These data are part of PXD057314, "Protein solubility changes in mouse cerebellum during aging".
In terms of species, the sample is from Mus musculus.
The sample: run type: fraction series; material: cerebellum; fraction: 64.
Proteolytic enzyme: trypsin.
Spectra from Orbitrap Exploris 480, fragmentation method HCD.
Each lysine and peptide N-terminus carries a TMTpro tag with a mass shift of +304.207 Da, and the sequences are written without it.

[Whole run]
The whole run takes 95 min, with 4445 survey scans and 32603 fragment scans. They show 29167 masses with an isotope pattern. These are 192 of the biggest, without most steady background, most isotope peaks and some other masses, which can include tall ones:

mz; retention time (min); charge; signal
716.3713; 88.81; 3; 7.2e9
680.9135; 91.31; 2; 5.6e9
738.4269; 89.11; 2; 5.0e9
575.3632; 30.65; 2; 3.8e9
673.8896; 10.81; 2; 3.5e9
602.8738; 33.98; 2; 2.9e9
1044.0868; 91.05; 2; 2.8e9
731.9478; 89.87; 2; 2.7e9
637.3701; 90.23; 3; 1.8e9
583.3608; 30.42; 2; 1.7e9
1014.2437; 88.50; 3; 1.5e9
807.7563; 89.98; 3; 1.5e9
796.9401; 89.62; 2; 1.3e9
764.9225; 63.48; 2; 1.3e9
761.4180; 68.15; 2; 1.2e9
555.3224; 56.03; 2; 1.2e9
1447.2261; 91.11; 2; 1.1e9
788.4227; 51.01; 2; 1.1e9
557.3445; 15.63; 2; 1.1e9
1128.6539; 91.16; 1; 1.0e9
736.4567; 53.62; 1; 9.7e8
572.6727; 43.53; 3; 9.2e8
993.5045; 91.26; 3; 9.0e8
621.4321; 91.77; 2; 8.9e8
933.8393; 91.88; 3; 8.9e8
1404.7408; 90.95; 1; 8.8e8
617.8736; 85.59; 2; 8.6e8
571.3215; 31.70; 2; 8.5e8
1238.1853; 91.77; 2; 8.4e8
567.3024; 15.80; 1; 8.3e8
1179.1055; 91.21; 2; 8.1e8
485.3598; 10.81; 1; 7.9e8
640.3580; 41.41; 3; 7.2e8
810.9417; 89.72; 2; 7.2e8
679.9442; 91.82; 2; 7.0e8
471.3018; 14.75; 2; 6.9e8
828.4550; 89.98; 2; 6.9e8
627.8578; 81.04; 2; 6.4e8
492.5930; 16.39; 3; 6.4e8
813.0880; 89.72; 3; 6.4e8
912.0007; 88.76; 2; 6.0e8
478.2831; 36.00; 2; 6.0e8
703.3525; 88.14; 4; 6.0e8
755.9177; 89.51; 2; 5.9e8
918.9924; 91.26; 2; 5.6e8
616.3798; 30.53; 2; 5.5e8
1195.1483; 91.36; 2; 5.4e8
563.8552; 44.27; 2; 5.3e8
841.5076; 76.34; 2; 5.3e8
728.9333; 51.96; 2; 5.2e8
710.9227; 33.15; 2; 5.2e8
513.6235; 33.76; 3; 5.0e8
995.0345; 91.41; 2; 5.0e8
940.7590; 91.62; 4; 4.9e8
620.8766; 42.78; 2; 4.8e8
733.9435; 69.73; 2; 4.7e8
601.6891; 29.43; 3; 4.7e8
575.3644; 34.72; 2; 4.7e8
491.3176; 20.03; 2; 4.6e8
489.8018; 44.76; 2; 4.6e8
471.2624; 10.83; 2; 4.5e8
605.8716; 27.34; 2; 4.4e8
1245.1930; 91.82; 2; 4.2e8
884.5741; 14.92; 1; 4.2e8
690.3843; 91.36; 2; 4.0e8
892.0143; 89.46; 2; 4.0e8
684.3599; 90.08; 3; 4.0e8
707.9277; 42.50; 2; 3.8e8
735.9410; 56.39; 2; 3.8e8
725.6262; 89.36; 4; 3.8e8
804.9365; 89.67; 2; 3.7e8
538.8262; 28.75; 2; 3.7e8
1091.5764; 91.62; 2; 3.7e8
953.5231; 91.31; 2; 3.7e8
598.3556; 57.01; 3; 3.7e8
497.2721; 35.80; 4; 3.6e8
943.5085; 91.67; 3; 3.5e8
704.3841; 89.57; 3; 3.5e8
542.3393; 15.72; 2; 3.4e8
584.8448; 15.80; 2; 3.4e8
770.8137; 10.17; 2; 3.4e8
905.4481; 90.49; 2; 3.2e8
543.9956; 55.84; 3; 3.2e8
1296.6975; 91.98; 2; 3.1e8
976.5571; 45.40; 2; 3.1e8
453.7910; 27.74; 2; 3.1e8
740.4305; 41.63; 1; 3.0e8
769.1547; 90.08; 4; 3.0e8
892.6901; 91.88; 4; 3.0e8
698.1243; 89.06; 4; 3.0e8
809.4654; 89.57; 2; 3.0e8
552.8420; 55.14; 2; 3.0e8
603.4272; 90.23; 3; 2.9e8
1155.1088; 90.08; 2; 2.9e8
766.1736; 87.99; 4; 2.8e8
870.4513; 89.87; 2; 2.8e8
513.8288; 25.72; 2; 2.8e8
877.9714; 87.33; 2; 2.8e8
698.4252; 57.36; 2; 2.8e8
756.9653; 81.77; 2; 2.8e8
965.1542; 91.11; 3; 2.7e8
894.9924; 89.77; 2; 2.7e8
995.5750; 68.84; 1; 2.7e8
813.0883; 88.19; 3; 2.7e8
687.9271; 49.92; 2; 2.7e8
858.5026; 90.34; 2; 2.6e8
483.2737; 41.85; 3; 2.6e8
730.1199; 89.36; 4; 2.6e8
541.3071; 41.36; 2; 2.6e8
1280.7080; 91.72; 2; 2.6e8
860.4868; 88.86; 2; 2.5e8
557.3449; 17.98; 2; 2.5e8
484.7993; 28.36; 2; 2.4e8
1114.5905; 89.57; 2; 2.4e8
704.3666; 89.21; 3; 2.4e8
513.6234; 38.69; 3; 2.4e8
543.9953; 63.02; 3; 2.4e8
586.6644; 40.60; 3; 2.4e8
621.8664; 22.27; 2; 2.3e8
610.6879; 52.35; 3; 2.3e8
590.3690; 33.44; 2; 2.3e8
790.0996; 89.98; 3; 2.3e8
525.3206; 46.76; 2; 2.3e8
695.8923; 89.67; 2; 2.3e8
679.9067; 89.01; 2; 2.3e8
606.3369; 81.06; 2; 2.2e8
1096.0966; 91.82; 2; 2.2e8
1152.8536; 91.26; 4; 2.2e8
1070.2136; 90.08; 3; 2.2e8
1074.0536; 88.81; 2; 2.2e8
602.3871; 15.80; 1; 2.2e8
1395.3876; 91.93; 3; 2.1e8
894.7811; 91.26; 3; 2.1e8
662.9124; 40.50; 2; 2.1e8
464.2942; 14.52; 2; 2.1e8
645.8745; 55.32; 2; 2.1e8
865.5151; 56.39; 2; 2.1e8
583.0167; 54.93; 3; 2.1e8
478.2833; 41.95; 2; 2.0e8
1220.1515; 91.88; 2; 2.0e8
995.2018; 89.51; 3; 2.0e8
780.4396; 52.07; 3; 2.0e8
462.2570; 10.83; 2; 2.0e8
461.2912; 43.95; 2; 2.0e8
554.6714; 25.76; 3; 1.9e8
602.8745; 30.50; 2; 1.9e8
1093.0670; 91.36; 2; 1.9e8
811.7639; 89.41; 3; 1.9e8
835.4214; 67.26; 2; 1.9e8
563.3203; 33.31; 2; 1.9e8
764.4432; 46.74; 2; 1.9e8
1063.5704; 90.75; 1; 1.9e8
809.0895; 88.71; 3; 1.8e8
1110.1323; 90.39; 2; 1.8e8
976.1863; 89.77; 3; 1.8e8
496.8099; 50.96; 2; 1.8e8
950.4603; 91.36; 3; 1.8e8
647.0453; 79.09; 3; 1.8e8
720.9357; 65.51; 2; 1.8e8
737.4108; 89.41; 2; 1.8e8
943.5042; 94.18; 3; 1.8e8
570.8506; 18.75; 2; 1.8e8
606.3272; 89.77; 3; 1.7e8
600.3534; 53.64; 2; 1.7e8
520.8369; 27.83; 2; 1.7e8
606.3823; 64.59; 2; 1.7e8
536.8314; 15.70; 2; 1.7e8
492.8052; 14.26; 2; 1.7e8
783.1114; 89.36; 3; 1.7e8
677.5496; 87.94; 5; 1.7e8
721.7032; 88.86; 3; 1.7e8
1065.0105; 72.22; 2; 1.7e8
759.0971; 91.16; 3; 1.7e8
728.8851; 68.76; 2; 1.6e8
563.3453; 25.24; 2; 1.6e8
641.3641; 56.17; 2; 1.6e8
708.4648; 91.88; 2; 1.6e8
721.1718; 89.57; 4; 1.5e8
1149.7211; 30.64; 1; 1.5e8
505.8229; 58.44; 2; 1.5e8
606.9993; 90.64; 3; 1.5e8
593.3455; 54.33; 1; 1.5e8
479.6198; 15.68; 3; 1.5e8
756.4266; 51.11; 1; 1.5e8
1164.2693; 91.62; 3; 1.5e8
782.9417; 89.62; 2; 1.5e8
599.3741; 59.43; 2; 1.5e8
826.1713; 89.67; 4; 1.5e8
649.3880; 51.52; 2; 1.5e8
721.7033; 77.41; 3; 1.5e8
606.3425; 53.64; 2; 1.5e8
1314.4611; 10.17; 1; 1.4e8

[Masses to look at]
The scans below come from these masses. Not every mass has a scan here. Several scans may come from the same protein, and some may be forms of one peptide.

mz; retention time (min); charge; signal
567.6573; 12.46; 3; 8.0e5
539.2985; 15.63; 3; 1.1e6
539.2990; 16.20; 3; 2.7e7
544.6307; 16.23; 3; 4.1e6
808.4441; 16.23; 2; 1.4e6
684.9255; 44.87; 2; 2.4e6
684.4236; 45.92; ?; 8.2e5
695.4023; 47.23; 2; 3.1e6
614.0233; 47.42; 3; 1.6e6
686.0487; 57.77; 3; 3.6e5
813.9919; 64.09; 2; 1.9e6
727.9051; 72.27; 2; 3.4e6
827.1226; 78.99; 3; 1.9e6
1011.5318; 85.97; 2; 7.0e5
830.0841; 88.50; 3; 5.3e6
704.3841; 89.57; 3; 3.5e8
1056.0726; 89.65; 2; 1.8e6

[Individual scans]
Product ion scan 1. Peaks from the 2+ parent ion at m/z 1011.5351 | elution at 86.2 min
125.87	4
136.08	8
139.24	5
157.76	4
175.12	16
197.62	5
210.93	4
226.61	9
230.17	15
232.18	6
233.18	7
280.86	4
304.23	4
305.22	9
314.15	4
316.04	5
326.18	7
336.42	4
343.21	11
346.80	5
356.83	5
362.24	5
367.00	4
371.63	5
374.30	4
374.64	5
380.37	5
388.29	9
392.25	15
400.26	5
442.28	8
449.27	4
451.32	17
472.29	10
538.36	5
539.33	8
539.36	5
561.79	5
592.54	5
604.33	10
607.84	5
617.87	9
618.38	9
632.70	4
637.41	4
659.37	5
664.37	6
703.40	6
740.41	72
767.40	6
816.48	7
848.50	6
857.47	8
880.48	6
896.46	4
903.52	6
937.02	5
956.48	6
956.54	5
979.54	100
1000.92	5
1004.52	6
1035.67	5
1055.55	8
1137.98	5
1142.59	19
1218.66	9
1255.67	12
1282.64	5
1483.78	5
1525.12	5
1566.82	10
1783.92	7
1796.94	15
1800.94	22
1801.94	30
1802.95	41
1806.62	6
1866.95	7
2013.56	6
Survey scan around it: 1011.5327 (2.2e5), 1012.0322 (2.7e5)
Call: SM[Oxidation]EVLSVTDGGSPVPAR
Probability: 99%
Source protein: Serine/threonine-protein kinase BRSK2 (Brsk2, Q69Z98)
Assigned peaks: 175.12 = y1+, 343.21 = y3+, 442.28 = y4+, 539.33 = y5+, 740.41 = y8+, 956.48 = y10+, 1055.55 = y11+, 1142.59 = y12+, 1255.67 = y13+, 1483.78 = y15+, 392.25 = b1+, 767.40 = b4+, 880.48 = b5+, 326.18 = y3-NH3+, 1566.82 = y16-CH4SO+, 604.33 = b3-CH4SO+, 703.40 = b4-CH4SO+, 816.48 = b5-CH4SO+, 903.52 = b6-CH4SO+, 1218.66 = b9-CH4SO+, 979.54 = parent-CH4SO++, 305.22 = tag ion

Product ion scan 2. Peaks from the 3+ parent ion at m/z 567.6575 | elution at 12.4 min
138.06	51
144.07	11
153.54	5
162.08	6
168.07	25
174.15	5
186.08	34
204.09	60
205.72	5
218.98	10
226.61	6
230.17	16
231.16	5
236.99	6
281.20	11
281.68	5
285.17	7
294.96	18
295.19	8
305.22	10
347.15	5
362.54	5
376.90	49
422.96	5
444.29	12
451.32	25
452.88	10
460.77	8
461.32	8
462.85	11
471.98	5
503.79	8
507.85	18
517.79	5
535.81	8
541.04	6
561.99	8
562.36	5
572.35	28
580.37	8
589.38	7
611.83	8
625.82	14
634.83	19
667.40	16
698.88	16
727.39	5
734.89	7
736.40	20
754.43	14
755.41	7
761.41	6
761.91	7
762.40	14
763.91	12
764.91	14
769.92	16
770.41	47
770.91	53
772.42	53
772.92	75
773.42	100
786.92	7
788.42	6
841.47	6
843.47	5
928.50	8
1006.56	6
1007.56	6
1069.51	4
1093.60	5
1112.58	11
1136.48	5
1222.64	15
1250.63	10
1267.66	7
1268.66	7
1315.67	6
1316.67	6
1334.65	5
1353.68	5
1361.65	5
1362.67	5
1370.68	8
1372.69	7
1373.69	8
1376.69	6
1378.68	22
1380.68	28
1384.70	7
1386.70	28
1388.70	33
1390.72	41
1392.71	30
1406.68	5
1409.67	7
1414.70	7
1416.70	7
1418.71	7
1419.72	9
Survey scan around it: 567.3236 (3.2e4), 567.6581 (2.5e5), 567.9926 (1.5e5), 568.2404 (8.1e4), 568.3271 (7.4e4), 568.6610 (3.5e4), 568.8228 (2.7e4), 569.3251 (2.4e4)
Call: RQPSSSSSEK
Probability: 90%
Source protein: Voltage-dependent N-type calcium channel subunit alpha-1B (Cacna1b, O55017)
Assigned peaks: 451.32 = y1+, 580.37 = y2+, 667.40 = y3+, 754.43 = y4+, 841.47 = y5+, 928.50 = y6+, 1112.58 = y8+, 461.32 = b1+, 231.16 = b1++, 589.38 = b2+, 295.19 = b2++, 517.79 = b7++, 1250.63 = b9+, 625.82 = b9++, 562.36 = y2-H2O+, 281.68 = y2-H2O++, 1222.64 = y9-H2O+, 611.83 = y9-H2O++, 572.35 = b2-NH3+, 843.47 = b5-NH3+, 561.99 = parent-NH3+++, 305.22 = tag ion

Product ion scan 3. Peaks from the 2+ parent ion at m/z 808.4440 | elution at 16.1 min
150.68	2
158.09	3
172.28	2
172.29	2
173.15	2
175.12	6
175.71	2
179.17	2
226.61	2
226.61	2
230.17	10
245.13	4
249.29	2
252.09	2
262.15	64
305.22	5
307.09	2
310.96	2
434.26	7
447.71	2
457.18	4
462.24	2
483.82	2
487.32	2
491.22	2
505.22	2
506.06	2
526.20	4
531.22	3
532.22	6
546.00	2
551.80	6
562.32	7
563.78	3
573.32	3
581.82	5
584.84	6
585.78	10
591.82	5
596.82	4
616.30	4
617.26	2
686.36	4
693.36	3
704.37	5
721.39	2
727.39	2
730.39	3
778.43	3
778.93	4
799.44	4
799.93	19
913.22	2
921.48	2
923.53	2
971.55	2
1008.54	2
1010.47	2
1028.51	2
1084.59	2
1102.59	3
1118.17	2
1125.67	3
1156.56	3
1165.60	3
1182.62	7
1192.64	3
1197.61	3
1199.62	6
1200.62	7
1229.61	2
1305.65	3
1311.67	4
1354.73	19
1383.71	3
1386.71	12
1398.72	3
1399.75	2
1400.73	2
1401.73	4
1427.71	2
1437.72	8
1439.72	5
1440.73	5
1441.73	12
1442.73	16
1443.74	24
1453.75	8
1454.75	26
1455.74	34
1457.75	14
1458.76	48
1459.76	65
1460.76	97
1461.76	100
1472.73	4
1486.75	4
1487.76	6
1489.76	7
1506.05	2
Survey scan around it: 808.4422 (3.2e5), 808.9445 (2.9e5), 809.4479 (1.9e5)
Call: EQMKNDSR
Probability: 98%
Source protein: Asparagine--tRNA ligase, cytoplasmic (Nars1, Q8BP47)
Assigned peaks: 175.12 = y1+, 262.15 = y2+, 491.22 = y4+, 923.53 = y5+, 1182.62 = y7+, 591.82 = y7++, 434.26 = b1+, 562.32 = b2+, 693.36 = b3+, 1125.67 = b4+, 1354.73 = b6+, 721.39 = b7++, 158.09 = y1-NH3+, 245.13 = y2-NH3+, 1165.60 = y7-NH3+, 799.44 = parent-H2O++, 799.93 = parent-NH3++, 305.22 = tag ion

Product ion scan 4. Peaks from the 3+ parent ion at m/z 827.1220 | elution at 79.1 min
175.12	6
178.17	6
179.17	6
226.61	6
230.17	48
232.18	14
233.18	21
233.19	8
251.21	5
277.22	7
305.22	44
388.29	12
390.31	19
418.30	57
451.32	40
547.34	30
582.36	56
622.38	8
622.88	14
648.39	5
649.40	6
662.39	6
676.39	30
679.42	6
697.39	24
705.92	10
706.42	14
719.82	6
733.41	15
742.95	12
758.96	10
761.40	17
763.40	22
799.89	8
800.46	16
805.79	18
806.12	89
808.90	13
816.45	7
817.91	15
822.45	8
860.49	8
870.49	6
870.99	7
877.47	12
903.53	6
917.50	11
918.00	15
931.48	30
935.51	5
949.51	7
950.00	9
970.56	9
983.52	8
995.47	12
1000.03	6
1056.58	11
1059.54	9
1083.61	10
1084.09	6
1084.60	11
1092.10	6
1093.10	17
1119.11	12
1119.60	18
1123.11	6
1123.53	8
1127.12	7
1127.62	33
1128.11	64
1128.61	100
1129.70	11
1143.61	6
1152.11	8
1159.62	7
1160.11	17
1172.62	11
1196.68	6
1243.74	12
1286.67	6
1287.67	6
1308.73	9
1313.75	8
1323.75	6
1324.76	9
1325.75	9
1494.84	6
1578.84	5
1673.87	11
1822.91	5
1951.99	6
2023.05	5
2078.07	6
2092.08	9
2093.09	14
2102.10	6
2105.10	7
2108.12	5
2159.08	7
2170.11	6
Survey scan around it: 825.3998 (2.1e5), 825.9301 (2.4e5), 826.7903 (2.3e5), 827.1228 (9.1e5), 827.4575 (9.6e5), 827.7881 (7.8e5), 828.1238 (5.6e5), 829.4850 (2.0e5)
Call: IEEGM[Oxidation]DQINKDMK
Probability: 99%
Source protein: Synaptosomal-associated protein 25 (Snap25, P60879)
Assigned peaks: 451.32 = y1+, 582.36 = y2+, 697.39 = y3+, 1129.70 = y4+, 1243.74 = y5+, 622.38 = y5++, 742.95 = y7++, 800.46 = y8++, 418.30 = b1+, 547.34 = b2+, 676.39 = b3+, 733.41 = b4+, 995.47 = b6+, 1123.53 = b7+, 949.51 = b11++, 816.45 = b5-CH4SO+, 931.48 = b6-CH4SO+, 1059.54 = b7-CH4SO+, 1172.62 = b8-CH4SO+, 1286.67 = b9-CH4SO+, 390.31 = a1+, 648.39 = a3+, 805.79 = parent-CH4SO+++, 662.39 = internal NKD, 305.22 = tag ion, 1287.67 = b9-CH4SO+ iso1

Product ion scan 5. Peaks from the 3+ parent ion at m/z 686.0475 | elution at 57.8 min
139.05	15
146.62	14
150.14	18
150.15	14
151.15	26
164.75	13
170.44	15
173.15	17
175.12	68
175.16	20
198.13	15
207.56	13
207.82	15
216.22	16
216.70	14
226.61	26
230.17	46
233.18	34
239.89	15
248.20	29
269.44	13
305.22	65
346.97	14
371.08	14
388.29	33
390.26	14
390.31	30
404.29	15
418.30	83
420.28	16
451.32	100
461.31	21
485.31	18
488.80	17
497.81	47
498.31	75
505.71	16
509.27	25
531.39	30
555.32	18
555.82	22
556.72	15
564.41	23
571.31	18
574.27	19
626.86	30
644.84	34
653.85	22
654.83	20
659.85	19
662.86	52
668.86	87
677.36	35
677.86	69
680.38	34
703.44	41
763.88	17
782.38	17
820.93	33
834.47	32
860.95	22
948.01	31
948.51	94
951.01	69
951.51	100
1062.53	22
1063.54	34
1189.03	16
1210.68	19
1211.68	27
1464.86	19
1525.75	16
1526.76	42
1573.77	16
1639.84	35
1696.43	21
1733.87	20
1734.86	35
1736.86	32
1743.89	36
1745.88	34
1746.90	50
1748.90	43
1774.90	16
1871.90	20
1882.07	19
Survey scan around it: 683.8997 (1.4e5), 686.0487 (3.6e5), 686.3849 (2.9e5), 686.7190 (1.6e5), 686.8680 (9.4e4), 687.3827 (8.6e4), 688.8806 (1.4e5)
Call: LLGDEDDQSTAKR
Probability: 99%
Source protein: Zinc finger and BTB domain-containing protein 24 (Zbtb24, Q80X44)
Assigned peaks: 175.12 = y1+, 390.26 = y4++, 497.81 = y6++, 555.32 = y7++, 677.36 = y9++, 1525.75 = y11+, 418.30 = b1+, 531.39 = b2+, 703.44 = b4+, 1062.53 = b7+, 488.80 = y6-H2O++, 390.31 = a1+, 680.38 = parent-NH3+++, 305.22 = tag ion, 555.82 = y7++ iso1

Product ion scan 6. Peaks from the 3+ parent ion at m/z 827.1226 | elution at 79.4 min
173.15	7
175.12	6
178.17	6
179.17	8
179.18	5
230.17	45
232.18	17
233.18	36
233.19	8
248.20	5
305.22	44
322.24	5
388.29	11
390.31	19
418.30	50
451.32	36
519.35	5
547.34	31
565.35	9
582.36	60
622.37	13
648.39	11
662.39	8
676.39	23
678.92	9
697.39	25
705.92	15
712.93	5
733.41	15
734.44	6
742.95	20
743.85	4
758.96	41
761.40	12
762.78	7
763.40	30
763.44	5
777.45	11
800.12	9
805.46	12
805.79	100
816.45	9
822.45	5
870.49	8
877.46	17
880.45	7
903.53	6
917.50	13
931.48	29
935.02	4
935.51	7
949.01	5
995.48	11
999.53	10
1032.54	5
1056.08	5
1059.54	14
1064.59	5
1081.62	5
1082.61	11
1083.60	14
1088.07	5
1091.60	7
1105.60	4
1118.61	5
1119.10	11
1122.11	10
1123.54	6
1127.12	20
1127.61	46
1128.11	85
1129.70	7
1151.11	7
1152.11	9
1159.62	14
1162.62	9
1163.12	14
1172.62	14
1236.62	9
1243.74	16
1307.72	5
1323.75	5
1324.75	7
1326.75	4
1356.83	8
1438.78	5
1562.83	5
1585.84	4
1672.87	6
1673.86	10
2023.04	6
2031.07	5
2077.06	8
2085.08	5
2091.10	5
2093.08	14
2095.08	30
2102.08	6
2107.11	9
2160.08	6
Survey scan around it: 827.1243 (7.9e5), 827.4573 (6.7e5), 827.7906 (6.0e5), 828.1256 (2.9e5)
Same precursor as scan 4 and at about the same time. The peaks in common include that scan's b7+, y1+, y2+, y3+, y4+, y5+, y5++ and y7++.
Call: IEEGM[Oxidation]DQINKDMK
Probability: 99%
Source protein: Synaptosomal-associated protein 25 (Snap25, P60879)
Assigned peaks: 451.32 = y1+, 582.36 = y2+, 697.39 = y3+, 1129.70 = y4+, 565.35 = y4++, 1243.74 = y5+, 622.37 = y5++, 1356.83 = y6+, 678.92 = y6++, 742.95 = y7++, 418.30 = b1+, 547.34 = b2+, 676.39 = b3+, 733.41 = b4+, 880.45 = b5+, 995.48 = b6+, 1123.54 = b7+, 1236.62 = b8+, 734.44 = y7-NH3++, 816.45 = b5-CH4SO+, 931.48 = b6-CH4SO+, 1059.54 = b7-CH4SO+, 1172.62 = b8-CH4SO+, 390.31 = a1+, 519.35 = a2+, 648.39 = a3+, 805.79 = parent-CH4SO+++, 662.39 = internal NKD, 305.22 = tag ion

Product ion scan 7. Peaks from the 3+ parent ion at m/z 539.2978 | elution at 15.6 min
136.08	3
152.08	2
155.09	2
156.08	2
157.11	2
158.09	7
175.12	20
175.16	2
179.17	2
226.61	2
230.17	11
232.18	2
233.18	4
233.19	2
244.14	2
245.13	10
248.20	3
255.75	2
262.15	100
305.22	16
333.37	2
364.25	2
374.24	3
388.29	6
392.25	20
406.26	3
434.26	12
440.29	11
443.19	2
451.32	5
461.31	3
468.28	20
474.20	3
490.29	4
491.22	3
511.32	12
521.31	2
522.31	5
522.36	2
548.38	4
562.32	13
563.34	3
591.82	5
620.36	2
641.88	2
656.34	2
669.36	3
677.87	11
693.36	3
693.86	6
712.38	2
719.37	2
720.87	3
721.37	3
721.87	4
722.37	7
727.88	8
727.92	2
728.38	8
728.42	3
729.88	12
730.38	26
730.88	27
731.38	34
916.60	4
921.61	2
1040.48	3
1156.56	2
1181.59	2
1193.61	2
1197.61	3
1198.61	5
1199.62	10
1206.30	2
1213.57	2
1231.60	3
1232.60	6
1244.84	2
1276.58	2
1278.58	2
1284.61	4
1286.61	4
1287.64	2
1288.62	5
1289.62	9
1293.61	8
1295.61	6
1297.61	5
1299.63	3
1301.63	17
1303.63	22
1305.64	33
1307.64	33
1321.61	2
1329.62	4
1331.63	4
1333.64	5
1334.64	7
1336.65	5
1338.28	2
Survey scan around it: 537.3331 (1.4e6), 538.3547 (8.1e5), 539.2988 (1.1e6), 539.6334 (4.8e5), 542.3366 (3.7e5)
The same neutral mass as scan 3, at another charge and at about the same time. The peaks in common include that scan's b1+, b2+, b3+, y1+, y2+, y4+ and y7++.
Call: EQMKNDSR
Probability: 99%
Source protein: Asparagine--tRNA ligase, cytoplasmic (Nars1, Q8BP47)
Assigned peaks: 175.12 = y1+, 262.15 = y2+, 491.22 = y4+, 591.82 = y7++, 434.26 = b1+, 562.32 = b2+, 693.36 = b3+, 563.34 = b4++, 620.36 = b5++, 677.87 = b6++, 157.11 = y1-H2O+, 158.09 = y1-NH3+, 244.14 = y2-H2O+, 245.13 = y2-NH3+, 474.20 = y4-NH3+, 669.36 = b6-NH3++, 712.38 = b7-H2O++, 406.26 = a1+, 305.22 = tag ion

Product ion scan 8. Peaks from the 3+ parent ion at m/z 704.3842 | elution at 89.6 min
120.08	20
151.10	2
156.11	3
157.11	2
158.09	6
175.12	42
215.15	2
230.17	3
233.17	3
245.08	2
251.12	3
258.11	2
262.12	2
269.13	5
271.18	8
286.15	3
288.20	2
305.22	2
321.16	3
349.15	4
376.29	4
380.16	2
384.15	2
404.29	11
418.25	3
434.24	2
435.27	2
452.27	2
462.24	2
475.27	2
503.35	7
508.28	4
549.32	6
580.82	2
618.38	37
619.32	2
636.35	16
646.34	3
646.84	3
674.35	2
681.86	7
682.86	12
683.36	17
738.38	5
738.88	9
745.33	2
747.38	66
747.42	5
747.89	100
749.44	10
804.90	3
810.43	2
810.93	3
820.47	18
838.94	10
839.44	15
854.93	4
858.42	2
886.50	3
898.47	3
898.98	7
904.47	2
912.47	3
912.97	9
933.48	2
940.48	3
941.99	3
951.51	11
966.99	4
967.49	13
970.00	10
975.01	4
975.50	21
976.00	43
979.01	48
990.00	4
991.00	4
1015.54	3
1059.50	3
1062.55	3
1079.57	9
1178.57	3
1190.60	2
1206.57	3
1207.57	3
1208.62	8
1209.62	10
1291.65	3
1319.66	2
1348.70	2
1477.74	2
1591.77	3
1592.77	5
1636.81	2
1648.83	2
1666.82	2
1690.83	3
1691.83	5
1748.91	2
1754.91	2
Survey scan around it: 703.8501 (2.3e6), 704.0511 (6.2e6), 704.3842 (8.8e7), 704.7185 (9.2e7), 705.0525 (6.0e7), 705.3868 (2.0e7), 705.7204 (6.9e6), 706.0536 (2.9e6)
Call: VVDEREQMAISGGFIR
Probability: 99%
Source protein: Synaptosomal-associated protein 25 (Snap25, P60879)
Assigned peaks: 175.12 = y1+, 288.20 = y2+, 435.27 = y3+, 549.32 = y5+, 636.35 = y6+, 749.44 = y7+, 820.47 = y8+, 951.51 = y9+, 1079.57 = y10+, 1208.62 = y11+, 682.86 = y12++, 747.38 = y13++, 804.90 = y14++, 404.29 = b1+, 503.35 = b2+, 618.38 = b3+, 747.42 = b4+, 452.27 = b5++, 580.82 = b7++, 646.34 = b8++, 681.86 = b9++, 810.43 = b12++, 838.94 = b13++, 912.47 = b14++, 157.11 = y1-H2O+, 158.09 = y1-NH3+, 271.18 = y2-NH3+, 418.25 = y3-NH3+, 475.27 = y4-NH3+, 619.32 = y6-NH3+, 1062.55 = y10-NH3+, 1190.60 = y11-H2O+, 674.35 = y12-NH3++, 738.38 = y13-H2O++, 738.88 = y13-NH3++, 1591.77 = y14-NH3+, 1690.83 = y15-NH3+, 886.50 = b5-NH3+, 1015.54 = b6-NH3+, 508.28 = b6-NH3++, 376.29 = a1+, 245.08 = internal DE, 258.11 = internal EQ, 262.12 = internal GGF, 286.15 = internal ER, 349.15 = internal SGGF, 120.08 = imm F, 305.22 = tag ion, 646.84 = b8++ iso1, 683.36 = y12++ iso1, 747.89 = y13++ iso1, 810.93 = b12++ iso1, 839.44 = b13++ iso1, 1209.62 = y11+ iso1

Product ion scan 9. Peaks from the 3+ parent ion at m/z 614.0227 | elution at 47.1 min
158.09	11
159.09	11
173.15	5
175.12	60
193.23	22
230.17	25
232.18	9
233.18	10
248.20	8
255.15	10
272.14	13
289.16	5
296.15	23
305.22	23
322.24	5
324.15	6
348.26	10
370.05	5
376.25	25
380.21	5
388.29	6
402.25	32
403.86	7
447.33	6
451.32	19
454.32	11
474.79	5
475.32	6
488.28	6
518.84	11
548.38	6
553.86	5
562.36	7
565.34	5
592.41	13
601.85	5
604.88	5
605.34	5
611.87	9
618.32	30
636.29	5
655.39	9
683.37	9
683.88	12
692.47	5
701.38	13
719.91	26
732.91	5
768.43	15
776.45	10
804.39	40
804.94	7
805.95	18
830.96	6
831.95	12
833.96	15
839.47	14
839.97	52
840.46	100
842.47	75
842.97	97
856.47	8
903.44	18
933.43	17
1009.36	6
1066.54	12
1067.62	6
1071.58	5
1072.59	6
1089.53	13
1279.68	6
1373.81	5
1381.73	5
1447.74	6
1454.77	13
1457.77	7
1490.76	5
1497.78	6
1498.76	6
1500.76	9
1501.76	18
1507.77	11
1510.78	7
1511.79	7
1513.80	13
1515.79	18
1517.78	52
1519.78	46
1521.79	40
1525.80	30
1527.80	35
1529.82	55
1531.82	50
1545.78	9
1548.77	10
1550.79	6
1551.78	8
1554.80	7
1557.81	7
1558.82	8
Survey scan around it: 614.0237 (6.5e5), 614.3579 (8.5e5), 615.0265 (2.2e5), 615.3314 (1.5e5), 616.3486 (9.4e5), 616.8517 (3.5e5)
Call: AVKEGESELNR
Probability: 99%
Source protein: Cytoskeleton-associated protein 4 (Ckap4, Q8BMK4)
Assigned peaks: 175.12 = y1+, 289.16 = y2+, 402.25 = y3+, 618.32 = y5+, 804.39 = y7+, 933.43 = y8+, 683.37 = y9++, 732.91 = y10++, 376.25 = b1+, 475.32 = b2+, 454.32 = b3++, 518.84 = b4++, 611.87 = b6++, 655.39 = b7++, 719.91 = b8++, 776.45 = b9++, 158.09 = y1-NH3+, 272.14 = y2-NH3+, 348.26 = a1+, 447.33 = a2+, 305.22 = tag ion, 683.88 = y9++ iso1

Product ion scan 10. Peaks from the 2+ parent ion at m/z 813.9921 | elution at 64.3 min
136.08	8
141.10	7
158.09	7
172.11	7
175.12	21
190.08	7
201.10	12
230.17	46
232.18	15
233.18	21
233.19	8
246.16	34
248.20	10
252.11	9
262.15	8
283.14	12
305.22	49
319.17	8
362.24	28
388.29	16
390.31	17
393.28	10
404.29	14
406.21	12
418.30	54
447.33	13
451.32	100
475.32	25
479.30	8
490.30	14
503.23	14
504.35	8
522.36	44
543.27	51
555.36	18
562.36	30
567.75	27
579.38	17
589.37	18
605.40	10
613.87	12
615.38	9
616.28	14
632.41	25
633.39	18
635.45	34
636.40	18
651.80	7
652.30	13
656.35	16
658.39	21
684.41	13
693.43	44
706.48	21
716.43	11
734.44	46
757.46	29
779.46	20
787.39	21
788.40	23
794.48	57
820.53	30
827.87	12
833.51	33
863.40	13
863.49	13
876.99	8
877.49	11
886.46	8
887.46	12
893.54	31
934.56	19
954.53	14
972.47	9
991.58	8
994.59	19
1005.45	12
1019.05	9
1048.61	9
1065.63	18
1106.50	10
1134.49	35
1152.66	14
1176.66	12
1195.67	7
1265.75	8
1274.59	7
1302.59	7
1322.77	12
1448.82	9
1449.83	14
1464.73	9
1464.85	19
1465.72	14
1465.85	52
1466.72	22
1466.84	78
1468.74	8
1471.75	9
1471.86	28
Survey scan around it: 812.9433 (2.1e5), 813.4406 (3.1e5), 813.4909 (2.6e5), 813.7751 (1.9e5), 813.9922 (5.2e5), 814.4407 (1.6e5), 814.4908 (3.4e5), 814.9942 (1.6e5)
Call: GLSATVTGGQK
Probability: 99%
Source protein: Myelin proteolipid protein (Plp1, P60202)
Assigned peaks: 451.32 = y1+, 579.38 = y2+, 636.40 = y3+, 693.43 = y4+, 794.48 = y5+, 893.54 = y6+, 994.59 = y7+, 1065.63 = y8+, 1152.66 = y9+, 1265.75 = y10+, 362.24 = b1+, 475.32 = b2+, 562.36 = b3+, 633.39 = b4+, 734.44 = b5+, 833.51 = b6+, 934.56 = b7+, 991.58 = b8+, 1048.61 = b9+, 1176.66 = b10+, 615.38 = b4-H2O+, 716.43 = b5-H2O+, 447.33 = a2+, 605.40 = a4+, 305.22 = tag ion

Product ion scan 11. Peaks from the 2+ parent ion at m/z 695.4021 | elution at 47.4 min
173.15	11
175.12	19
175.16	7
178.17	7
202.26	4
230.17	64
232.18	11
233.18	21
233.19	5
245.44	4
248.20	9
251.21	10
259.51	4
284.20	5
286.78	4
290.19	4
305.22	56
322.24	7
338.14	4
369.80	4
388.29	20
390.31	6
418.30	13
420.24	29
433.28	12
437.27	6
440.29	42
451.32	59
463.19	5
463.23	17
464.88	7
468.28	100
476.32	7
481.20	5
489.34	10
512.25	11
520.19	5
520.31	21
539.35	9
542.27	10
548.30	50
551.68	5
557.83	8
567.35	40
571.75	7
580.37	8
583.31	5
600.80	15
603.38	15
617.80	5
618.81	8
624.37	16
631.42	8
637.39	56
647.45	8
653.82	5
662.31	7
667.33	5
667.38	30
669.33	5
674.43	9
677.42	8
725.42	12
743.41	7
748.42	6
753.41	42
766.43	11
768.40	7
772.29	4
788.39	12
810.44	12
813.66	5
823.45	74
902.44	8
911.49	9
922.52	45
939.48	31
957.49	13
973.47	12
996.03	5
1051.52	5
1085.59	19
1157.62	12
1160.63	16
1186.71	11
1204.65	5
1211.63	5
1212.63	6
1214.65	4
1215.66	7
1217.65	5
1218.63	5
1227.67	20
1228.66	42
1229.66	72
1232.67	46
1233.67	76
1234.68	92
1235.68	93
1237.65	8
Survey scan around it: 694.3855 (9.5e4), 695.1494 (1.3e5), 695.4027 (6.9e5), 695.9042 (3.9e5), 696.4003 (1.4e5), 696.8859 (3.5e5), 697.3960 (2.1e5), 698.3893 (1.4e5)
Call: YVGEGEK
Probability: 99%
Source protein: Spastin (Spast, Q9QYY8)
Assigned peaks: 451.32 = y1+, 580.37 = y2+, 637.39 = y3+, 766.43 = y4+, 823.45 = y5+, 922.52 = y6+, 468.28 = b1+, 567.35 = b2+, 624.37 = b3+, 753.41 = b4+, 810.44 = b5+, 939.48 = b6+, 748.42 = y4-H2O+, 440.29 = a1+, 539.35 = a2+, 725.42 = a4+, 911.49 = a6+, 305.22 = tag ion

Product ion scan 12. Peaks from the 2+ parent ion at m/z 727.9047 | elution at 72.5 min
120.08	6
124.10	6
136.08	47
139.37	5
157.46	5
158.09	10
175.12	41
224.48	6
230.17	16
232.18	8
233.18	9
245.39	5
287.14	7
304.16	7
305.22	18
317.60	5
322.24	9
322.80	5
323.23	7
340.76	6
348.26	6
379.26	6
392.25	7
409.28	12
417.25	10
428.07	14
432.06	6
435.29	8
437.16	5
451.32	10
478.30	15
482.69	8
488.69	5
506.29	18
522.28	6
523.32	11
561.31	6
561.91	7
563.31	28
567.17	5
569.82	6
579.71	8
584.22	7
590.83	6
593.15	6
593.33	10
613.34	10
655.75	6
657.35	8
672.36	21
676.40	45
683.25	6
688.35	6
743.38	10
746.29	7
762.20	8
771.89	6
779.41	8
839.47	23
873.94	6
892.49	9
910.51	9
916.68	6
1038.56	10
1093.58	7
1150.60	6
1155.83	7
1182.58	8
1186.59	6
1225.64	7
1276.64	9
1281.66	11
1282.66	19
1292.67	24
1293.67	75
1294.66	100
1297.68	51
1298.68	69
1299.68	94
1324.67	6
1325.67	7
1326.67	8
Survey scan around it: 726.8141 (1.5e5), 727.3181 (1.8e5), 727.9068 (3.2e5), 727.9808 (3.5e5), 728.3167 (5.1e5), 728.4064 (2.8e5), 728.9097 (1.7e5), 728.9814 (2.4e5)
Call: GSNLYAQLER
Probability: 99%
Source protein: TBC1 domain family, member 19 (Tbc1d19, Q8VDV7)
Assigned peaks: 175.12 = y1+, 304.16 = y2+, 417.25 = y3+, 779.41 = y6+, 892.49 = y7+, 1093.58 = y9+, 563.31 = b3+, 676.40 = b4+, 839.47 = b5+, 910.51 = b6+, 1038.56 = b7+, 158.09 = y1-NH3+, 287.14 = y2-NH3+, 136.08 = imm Y, 305.22 = tag ion

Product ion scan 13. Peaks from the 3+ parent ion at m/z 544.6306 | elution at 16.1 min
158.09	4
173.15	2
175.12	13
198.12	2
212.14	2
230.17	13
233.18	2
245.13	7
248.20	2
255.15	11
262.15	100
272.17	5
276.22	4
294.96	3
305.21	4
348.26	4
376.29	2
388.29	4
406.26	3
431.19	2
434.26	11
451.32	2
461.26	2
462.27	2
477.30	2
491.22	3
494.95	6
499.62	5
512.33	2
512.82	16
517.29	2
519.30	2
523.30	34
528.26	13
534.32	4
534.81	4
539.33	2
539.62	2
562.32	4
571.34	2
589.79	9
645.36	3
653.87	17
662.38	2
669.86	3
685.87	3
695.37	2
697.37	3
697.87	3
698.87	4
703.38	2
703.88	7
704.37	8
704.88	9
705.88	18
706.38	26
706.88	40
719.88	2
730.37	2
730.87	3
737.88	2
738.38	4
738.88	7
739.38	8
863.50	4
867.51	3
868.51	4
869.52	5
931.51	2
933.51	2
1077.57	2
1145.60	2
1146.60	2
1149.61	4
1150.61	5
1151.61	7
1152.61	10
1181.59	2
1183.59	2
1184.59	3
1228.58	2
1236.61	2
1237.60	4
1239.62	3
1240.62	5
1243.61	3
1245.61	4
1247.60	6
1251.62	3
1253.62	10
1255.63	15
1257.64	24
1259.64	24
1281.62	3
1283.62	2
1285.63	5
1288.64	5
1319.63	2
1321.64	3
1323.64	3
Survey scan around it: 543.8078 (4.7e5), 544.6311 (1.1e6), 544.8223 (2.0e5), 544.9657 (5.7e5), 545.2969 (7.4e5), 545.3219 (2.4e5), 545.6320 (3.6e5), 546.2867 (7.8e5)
Compared with scan 3, the neutral mass is about 16.00 Da heavier. Shared peaks include that scan's b1+, b2+, y1+, y2+ and y4+.
Call: EQM[Oxidation]KNDSR
Probability: 99%
Source protein: Asparagine--tRNA ligase, cytoplasmic (Nars1, Q8BP47)
Assigned peaks: 175.12 = y1+, 262.15 = y2+, 491.22 = y4+, 462.27 = y5++, 434.26 = b1+, 562.32 = b2+, 571.34 = b4++, 685.87 = b6++, 158.09 = y1-NH3+, 245.13 = y2-NH3+, 1181.59 = y7-NH3+, 645.36 = b3-CH4SO+, 406.26 = a1+, 534.32 = a2+, 523.30 = parent-CH4SO+++, 662.38 = internal KND, 305.21 = tag ion

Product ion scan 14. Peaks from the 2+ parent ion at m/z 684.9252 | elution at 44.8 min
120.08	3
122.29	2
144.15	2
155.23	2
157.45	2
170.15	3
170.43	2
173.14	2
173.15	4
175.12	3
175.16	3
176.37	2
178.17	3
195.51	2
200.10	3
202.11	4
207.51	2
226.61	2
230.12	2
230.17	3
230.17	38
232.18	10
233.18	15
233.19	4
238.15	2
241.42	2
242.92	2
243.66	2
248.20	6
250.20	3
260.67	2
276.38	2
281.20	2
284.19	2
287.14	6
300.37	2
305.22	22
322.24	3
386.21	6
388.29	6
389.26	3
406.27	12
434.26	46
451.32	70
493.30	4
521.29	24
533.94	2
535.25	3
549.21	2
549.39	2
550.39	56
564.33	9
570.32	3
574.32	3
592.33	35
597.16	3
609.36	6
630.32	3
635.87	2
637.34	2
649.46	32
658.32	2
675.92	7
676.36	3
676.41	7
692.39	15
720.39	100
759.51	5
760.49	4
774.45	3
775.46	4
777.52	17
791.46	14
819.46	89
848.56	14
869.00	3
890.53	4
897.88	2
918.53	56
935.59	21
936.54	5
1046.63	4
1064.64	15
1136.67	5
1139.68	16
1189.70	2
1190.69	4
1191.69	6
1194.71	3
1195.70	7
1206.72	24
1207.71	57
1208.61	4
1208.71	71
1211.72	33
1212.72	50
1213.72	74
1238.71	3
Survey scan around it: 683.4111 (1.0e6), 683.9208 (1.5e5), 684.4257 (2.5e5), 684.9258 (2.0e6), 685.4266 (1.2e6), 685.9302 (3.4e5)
Call: ESAQVVK
Probability: 99%
Source protein: Adenylate cyclase type 3 (Adcy3, Q8VHH7)
Assigned peaks: 451.32 = y1+, 550.39 = y2+, 649.46 = y3+, 777.52 = y4+, 848.56 = y5+, 935.59 = y6+, 434.26 = b1+, 521.29 = b2+, 592.33 = b3+, 720.39 = b4+, 819.46 = b5+, 918.53 = b6+, 759.51 = y4-H2O+, 760.49 = y4-NH3+, 574.32 = b3-H2O+, 406.27 = a1+, 493.30 = a2+, 564.33 = a3+, 692.39 = a4+, 791.46 = a5+, 890.53 = a6+, 675.92 = parent-H2O++, 676.41 = parent-NH3++, 200.10 = internal AQ, 287.14 = internal SAQ, 386.21 = internal SAQV, 305.22 = tag ion

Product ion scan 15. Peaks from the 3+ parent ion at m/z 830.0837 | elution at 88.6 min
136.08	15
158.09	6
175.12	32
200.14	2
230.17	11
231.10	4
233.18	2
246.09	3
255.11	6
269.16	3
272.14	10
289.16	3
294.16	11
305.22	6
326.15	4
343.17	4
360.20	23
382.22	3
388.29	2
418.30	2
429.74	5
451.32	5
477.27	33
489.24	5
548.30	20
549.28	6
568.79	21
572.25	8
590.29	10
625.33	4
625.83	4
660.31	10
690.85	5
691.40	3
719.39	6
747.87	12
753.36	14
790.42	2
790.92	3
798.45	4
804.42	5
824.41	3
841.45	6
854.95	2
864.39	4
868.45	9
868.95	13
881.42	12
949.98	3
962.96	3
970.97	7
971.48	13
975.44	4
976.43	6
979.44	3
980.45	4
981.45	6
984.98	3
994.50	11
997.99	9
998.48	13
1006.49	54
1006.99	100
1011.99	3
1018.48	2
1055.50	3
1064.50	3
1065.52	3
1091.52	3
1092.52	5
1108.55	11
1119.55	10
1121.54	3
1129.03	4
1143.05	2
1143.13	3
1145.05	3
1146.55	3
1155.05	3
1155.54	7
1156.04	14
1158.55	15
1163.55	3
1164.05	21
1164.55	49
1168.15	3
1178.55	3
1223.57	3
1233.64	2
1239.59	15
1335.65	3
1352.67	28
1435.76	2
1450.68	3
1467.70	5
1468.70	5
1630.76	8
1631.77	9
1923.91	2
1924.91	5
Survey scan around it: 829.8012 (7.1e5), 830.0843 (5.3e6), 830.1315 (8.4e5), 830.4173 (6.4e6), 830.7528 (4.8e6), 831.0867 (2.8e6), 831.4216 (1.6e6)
Call: GDAPGRYDIMNLQYTEANR
Probability: 99%
Source protein: Metabotropic glutamate receptor 1 (Grm1, P97772)
Assigned peaks: 175.12 = y1+, 289.16 = y2+, 360.20 = y3+, 489.24 = y4+, 590.29 = y5+, 753.36 = y6+, 881.42 = y7+, 994.50 = y8+, 1108.55 = y9+, 1239.59 = y10+, 1352.67 = y11+, 1467.70 = y12+, 1630.76 = y13+, 970.97 = y16++, 1006.49 = y17++, 477.27 = b2+, 548.30 = b3+, 429.74 = b6++, 568.79 = b8++, 625.33 = b9++, 690.85 = b10++, 747.87 = b11++, 804.42 = b12++, 868.45 = b13++, 949.98 = b14++, 158.09 = y1-NH3+, 272.14 = y2-NH3+, 343.17 = y3-NH3+, 864.39 = y7-NH3+, 1091.52 = y9-NH3+, 1335.65 = y11-NH3+, 1450.68 = y12-NH3+, 1923.91 = y16-NH3+, 997.99 = y17-NH3++, 1055.50 = y18-NH3++, 841.45 = b6-NH3+, 1119.55 = b8-NH3+, 824.41 = parent-NH3+++, 231.10 = internal TE, 246.09 = internal MN, 382.22 = internal APGR, 136.08 = imm Y, 305.22 = tag ion, 625.83 = b9++ iso1, 868.95 = b13++ iso1, 971.48 = y16++ iso1, 998.48 = y17-NH3++ iso1, 1006.99 = y17++ iso1, 1468.70 = y12+ iso1, 1631.77 = y13+ iso1, 1924.91 = y16-NH3+ iso1

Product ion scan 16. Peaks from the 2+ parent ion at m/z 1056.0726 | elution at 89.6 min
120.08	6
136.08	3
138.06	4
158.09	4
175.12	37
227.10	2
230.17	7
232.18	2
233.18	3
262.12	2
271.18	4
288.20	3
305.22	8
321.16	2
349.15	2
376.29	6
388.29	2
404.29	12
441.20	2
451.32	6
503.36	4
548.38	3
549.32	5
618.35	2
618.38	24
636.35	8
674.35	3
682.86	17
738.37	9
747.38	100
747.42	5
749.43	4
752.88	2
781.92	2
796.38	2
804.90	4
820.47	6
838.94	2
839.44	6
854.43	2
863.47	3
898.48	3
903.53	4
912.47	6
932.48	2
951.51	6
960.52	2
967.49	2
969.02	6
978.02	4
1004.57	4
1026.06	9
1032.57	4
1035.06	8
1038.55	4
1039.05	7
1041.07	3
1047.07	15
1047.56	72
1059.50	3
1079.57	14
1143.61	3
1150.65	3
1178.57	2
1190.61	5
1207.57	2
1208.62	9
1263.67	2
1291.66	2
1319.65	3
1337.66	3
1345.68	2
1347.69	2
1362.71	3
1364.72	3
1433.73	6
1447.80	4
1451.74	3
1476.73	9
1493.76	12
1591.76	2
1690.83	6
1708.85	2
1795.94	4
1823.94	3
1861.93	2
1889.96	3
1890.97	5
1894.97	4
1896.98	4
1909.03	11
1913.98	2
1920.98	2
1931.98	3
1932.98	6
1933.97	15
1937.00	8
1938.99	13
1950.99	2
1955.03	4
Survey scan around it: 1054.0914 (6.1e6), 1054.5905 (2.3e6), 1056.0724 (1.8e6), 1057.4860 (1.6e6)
The same neutral mass as scan 8, at another charge and at about the same time. The peaks in common include that scan's y7+, y8+, y9+, y10+, y11+, y12++, y13++ and y14++.
Call: VVDEREQMAISGGFIR
Probability: 99%
Source protein: Synaptosomal-associated protein 25 (Snap25, P60879)
Assigned peaks: 175.12 = y1+, 288.20 = y2+, 549.32 = y5+, 636.35 = y6+, 749.43 = y7+, 820.47 = y8+, 951.51 = y9+, 1079.57 = y10+, 1208.62 = y11+, 1364.72 = y12+, 682.86 = y12++, 1493.76 = y13+, 747.38 = y13++, 804.90 = y14++, 854.43 = y15++, 404.29 = b1+, 503.36 = b2+, 618.38 = b3+, 747.42 = b4+, 903.53 = b5+, 1032.57 = b6+, 1291.66 = b8+, 1362.71 = b9+, 781.92 = b11++, 838.94 = b13++, 1823.94 = b14+, 912.47 = b14++, 969.02 = b15++, 158.09 = y1-NH3+, 271.18 = y2-NH3+, 1190.61 = y11-H2O+, 1347.69 = y12-NH3+, 674.35 = y12-NH3++, 1476.73 = y13-NH3+, 738.37 = y13-H2O++, 1591.76 = y14-NH3+, 796.38 = y14-NH3++, 1690.83 = y15-NH3+, 1143.61 = b7-NH3+, 1345.68 = b9-NH3+, 376.29 = a1+, 1004.57 = a6+, 1263.67 = a8+, 1795.94 = a14+, 1047.07 = parent-H2O++, 1047.56 = parent-NH3++, 262.12 = internal GGF, 349.15 = internal SGGF, 120.08 = imm F, 305.22 = tag ion

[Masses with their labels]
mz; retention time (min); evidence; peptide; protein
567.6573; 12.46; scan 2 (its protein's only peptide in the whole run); RQPSSSSSEK; Cacna1b (rests on one peptide)
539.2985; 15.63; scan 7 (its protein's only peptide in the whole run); EQMKNDSR; Nars1 (rests on one peptide)
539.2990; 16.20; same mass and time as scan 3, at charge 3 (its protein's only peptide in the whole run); EQMKNDSR; Nars1 (rests on one peptide)
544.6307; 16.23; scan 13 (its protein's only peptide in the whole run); EQM[Oxidation]KNDSR; Nars1 (rests on one peptide)
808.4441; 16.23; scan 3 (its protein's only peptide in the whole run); EQMKNDSR; Nars1 (rests on one peptide)
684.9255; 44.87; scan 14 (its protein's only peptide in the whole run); ESAQVVK; Adcy3 (rests on one peptide)
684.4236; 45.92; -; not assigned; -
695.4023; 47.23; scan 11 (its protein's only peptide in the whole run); YVGEGEK; Spast (rests on one peptide)
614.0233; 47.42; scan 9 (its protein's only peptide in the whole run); AVKEGESELNR; Ckap4 (rests on one peptide)
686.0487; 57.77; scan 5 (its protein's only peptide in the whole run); LLGDEDDQSTAKR; Zbtb24 (rests on one peptide)
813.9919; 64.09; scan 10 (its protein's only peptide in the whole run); GLSATVTGGQK; Plp1 (rests on one peptide)
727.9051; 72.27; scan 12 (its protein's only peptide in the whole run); GSNLYAQLER; Tbc1d19 (rests on one peptide)
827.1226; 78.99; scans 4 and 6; IEEGM[Oxidation]DQINKDMK; Snap25
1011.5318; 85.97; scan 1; SM[Oxidation]EVLSVTDGGSPVPAR; Brsk2
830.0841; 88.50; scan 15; GDAPGRYDIMNLQYTEANR; Grm1
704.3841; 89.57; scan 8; VVDEREQMAISGGFIR; Snap25
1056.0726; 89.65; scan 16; VVDEREQMAISGGFIR; Snap25

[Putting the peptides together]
- Scans 4, 6, 8 and 16: 2 peptides of Synaptosomal-associated protein 25 (Snap25, P60879). These scans cover residues 60-72 and 120-135 of its 206 residues.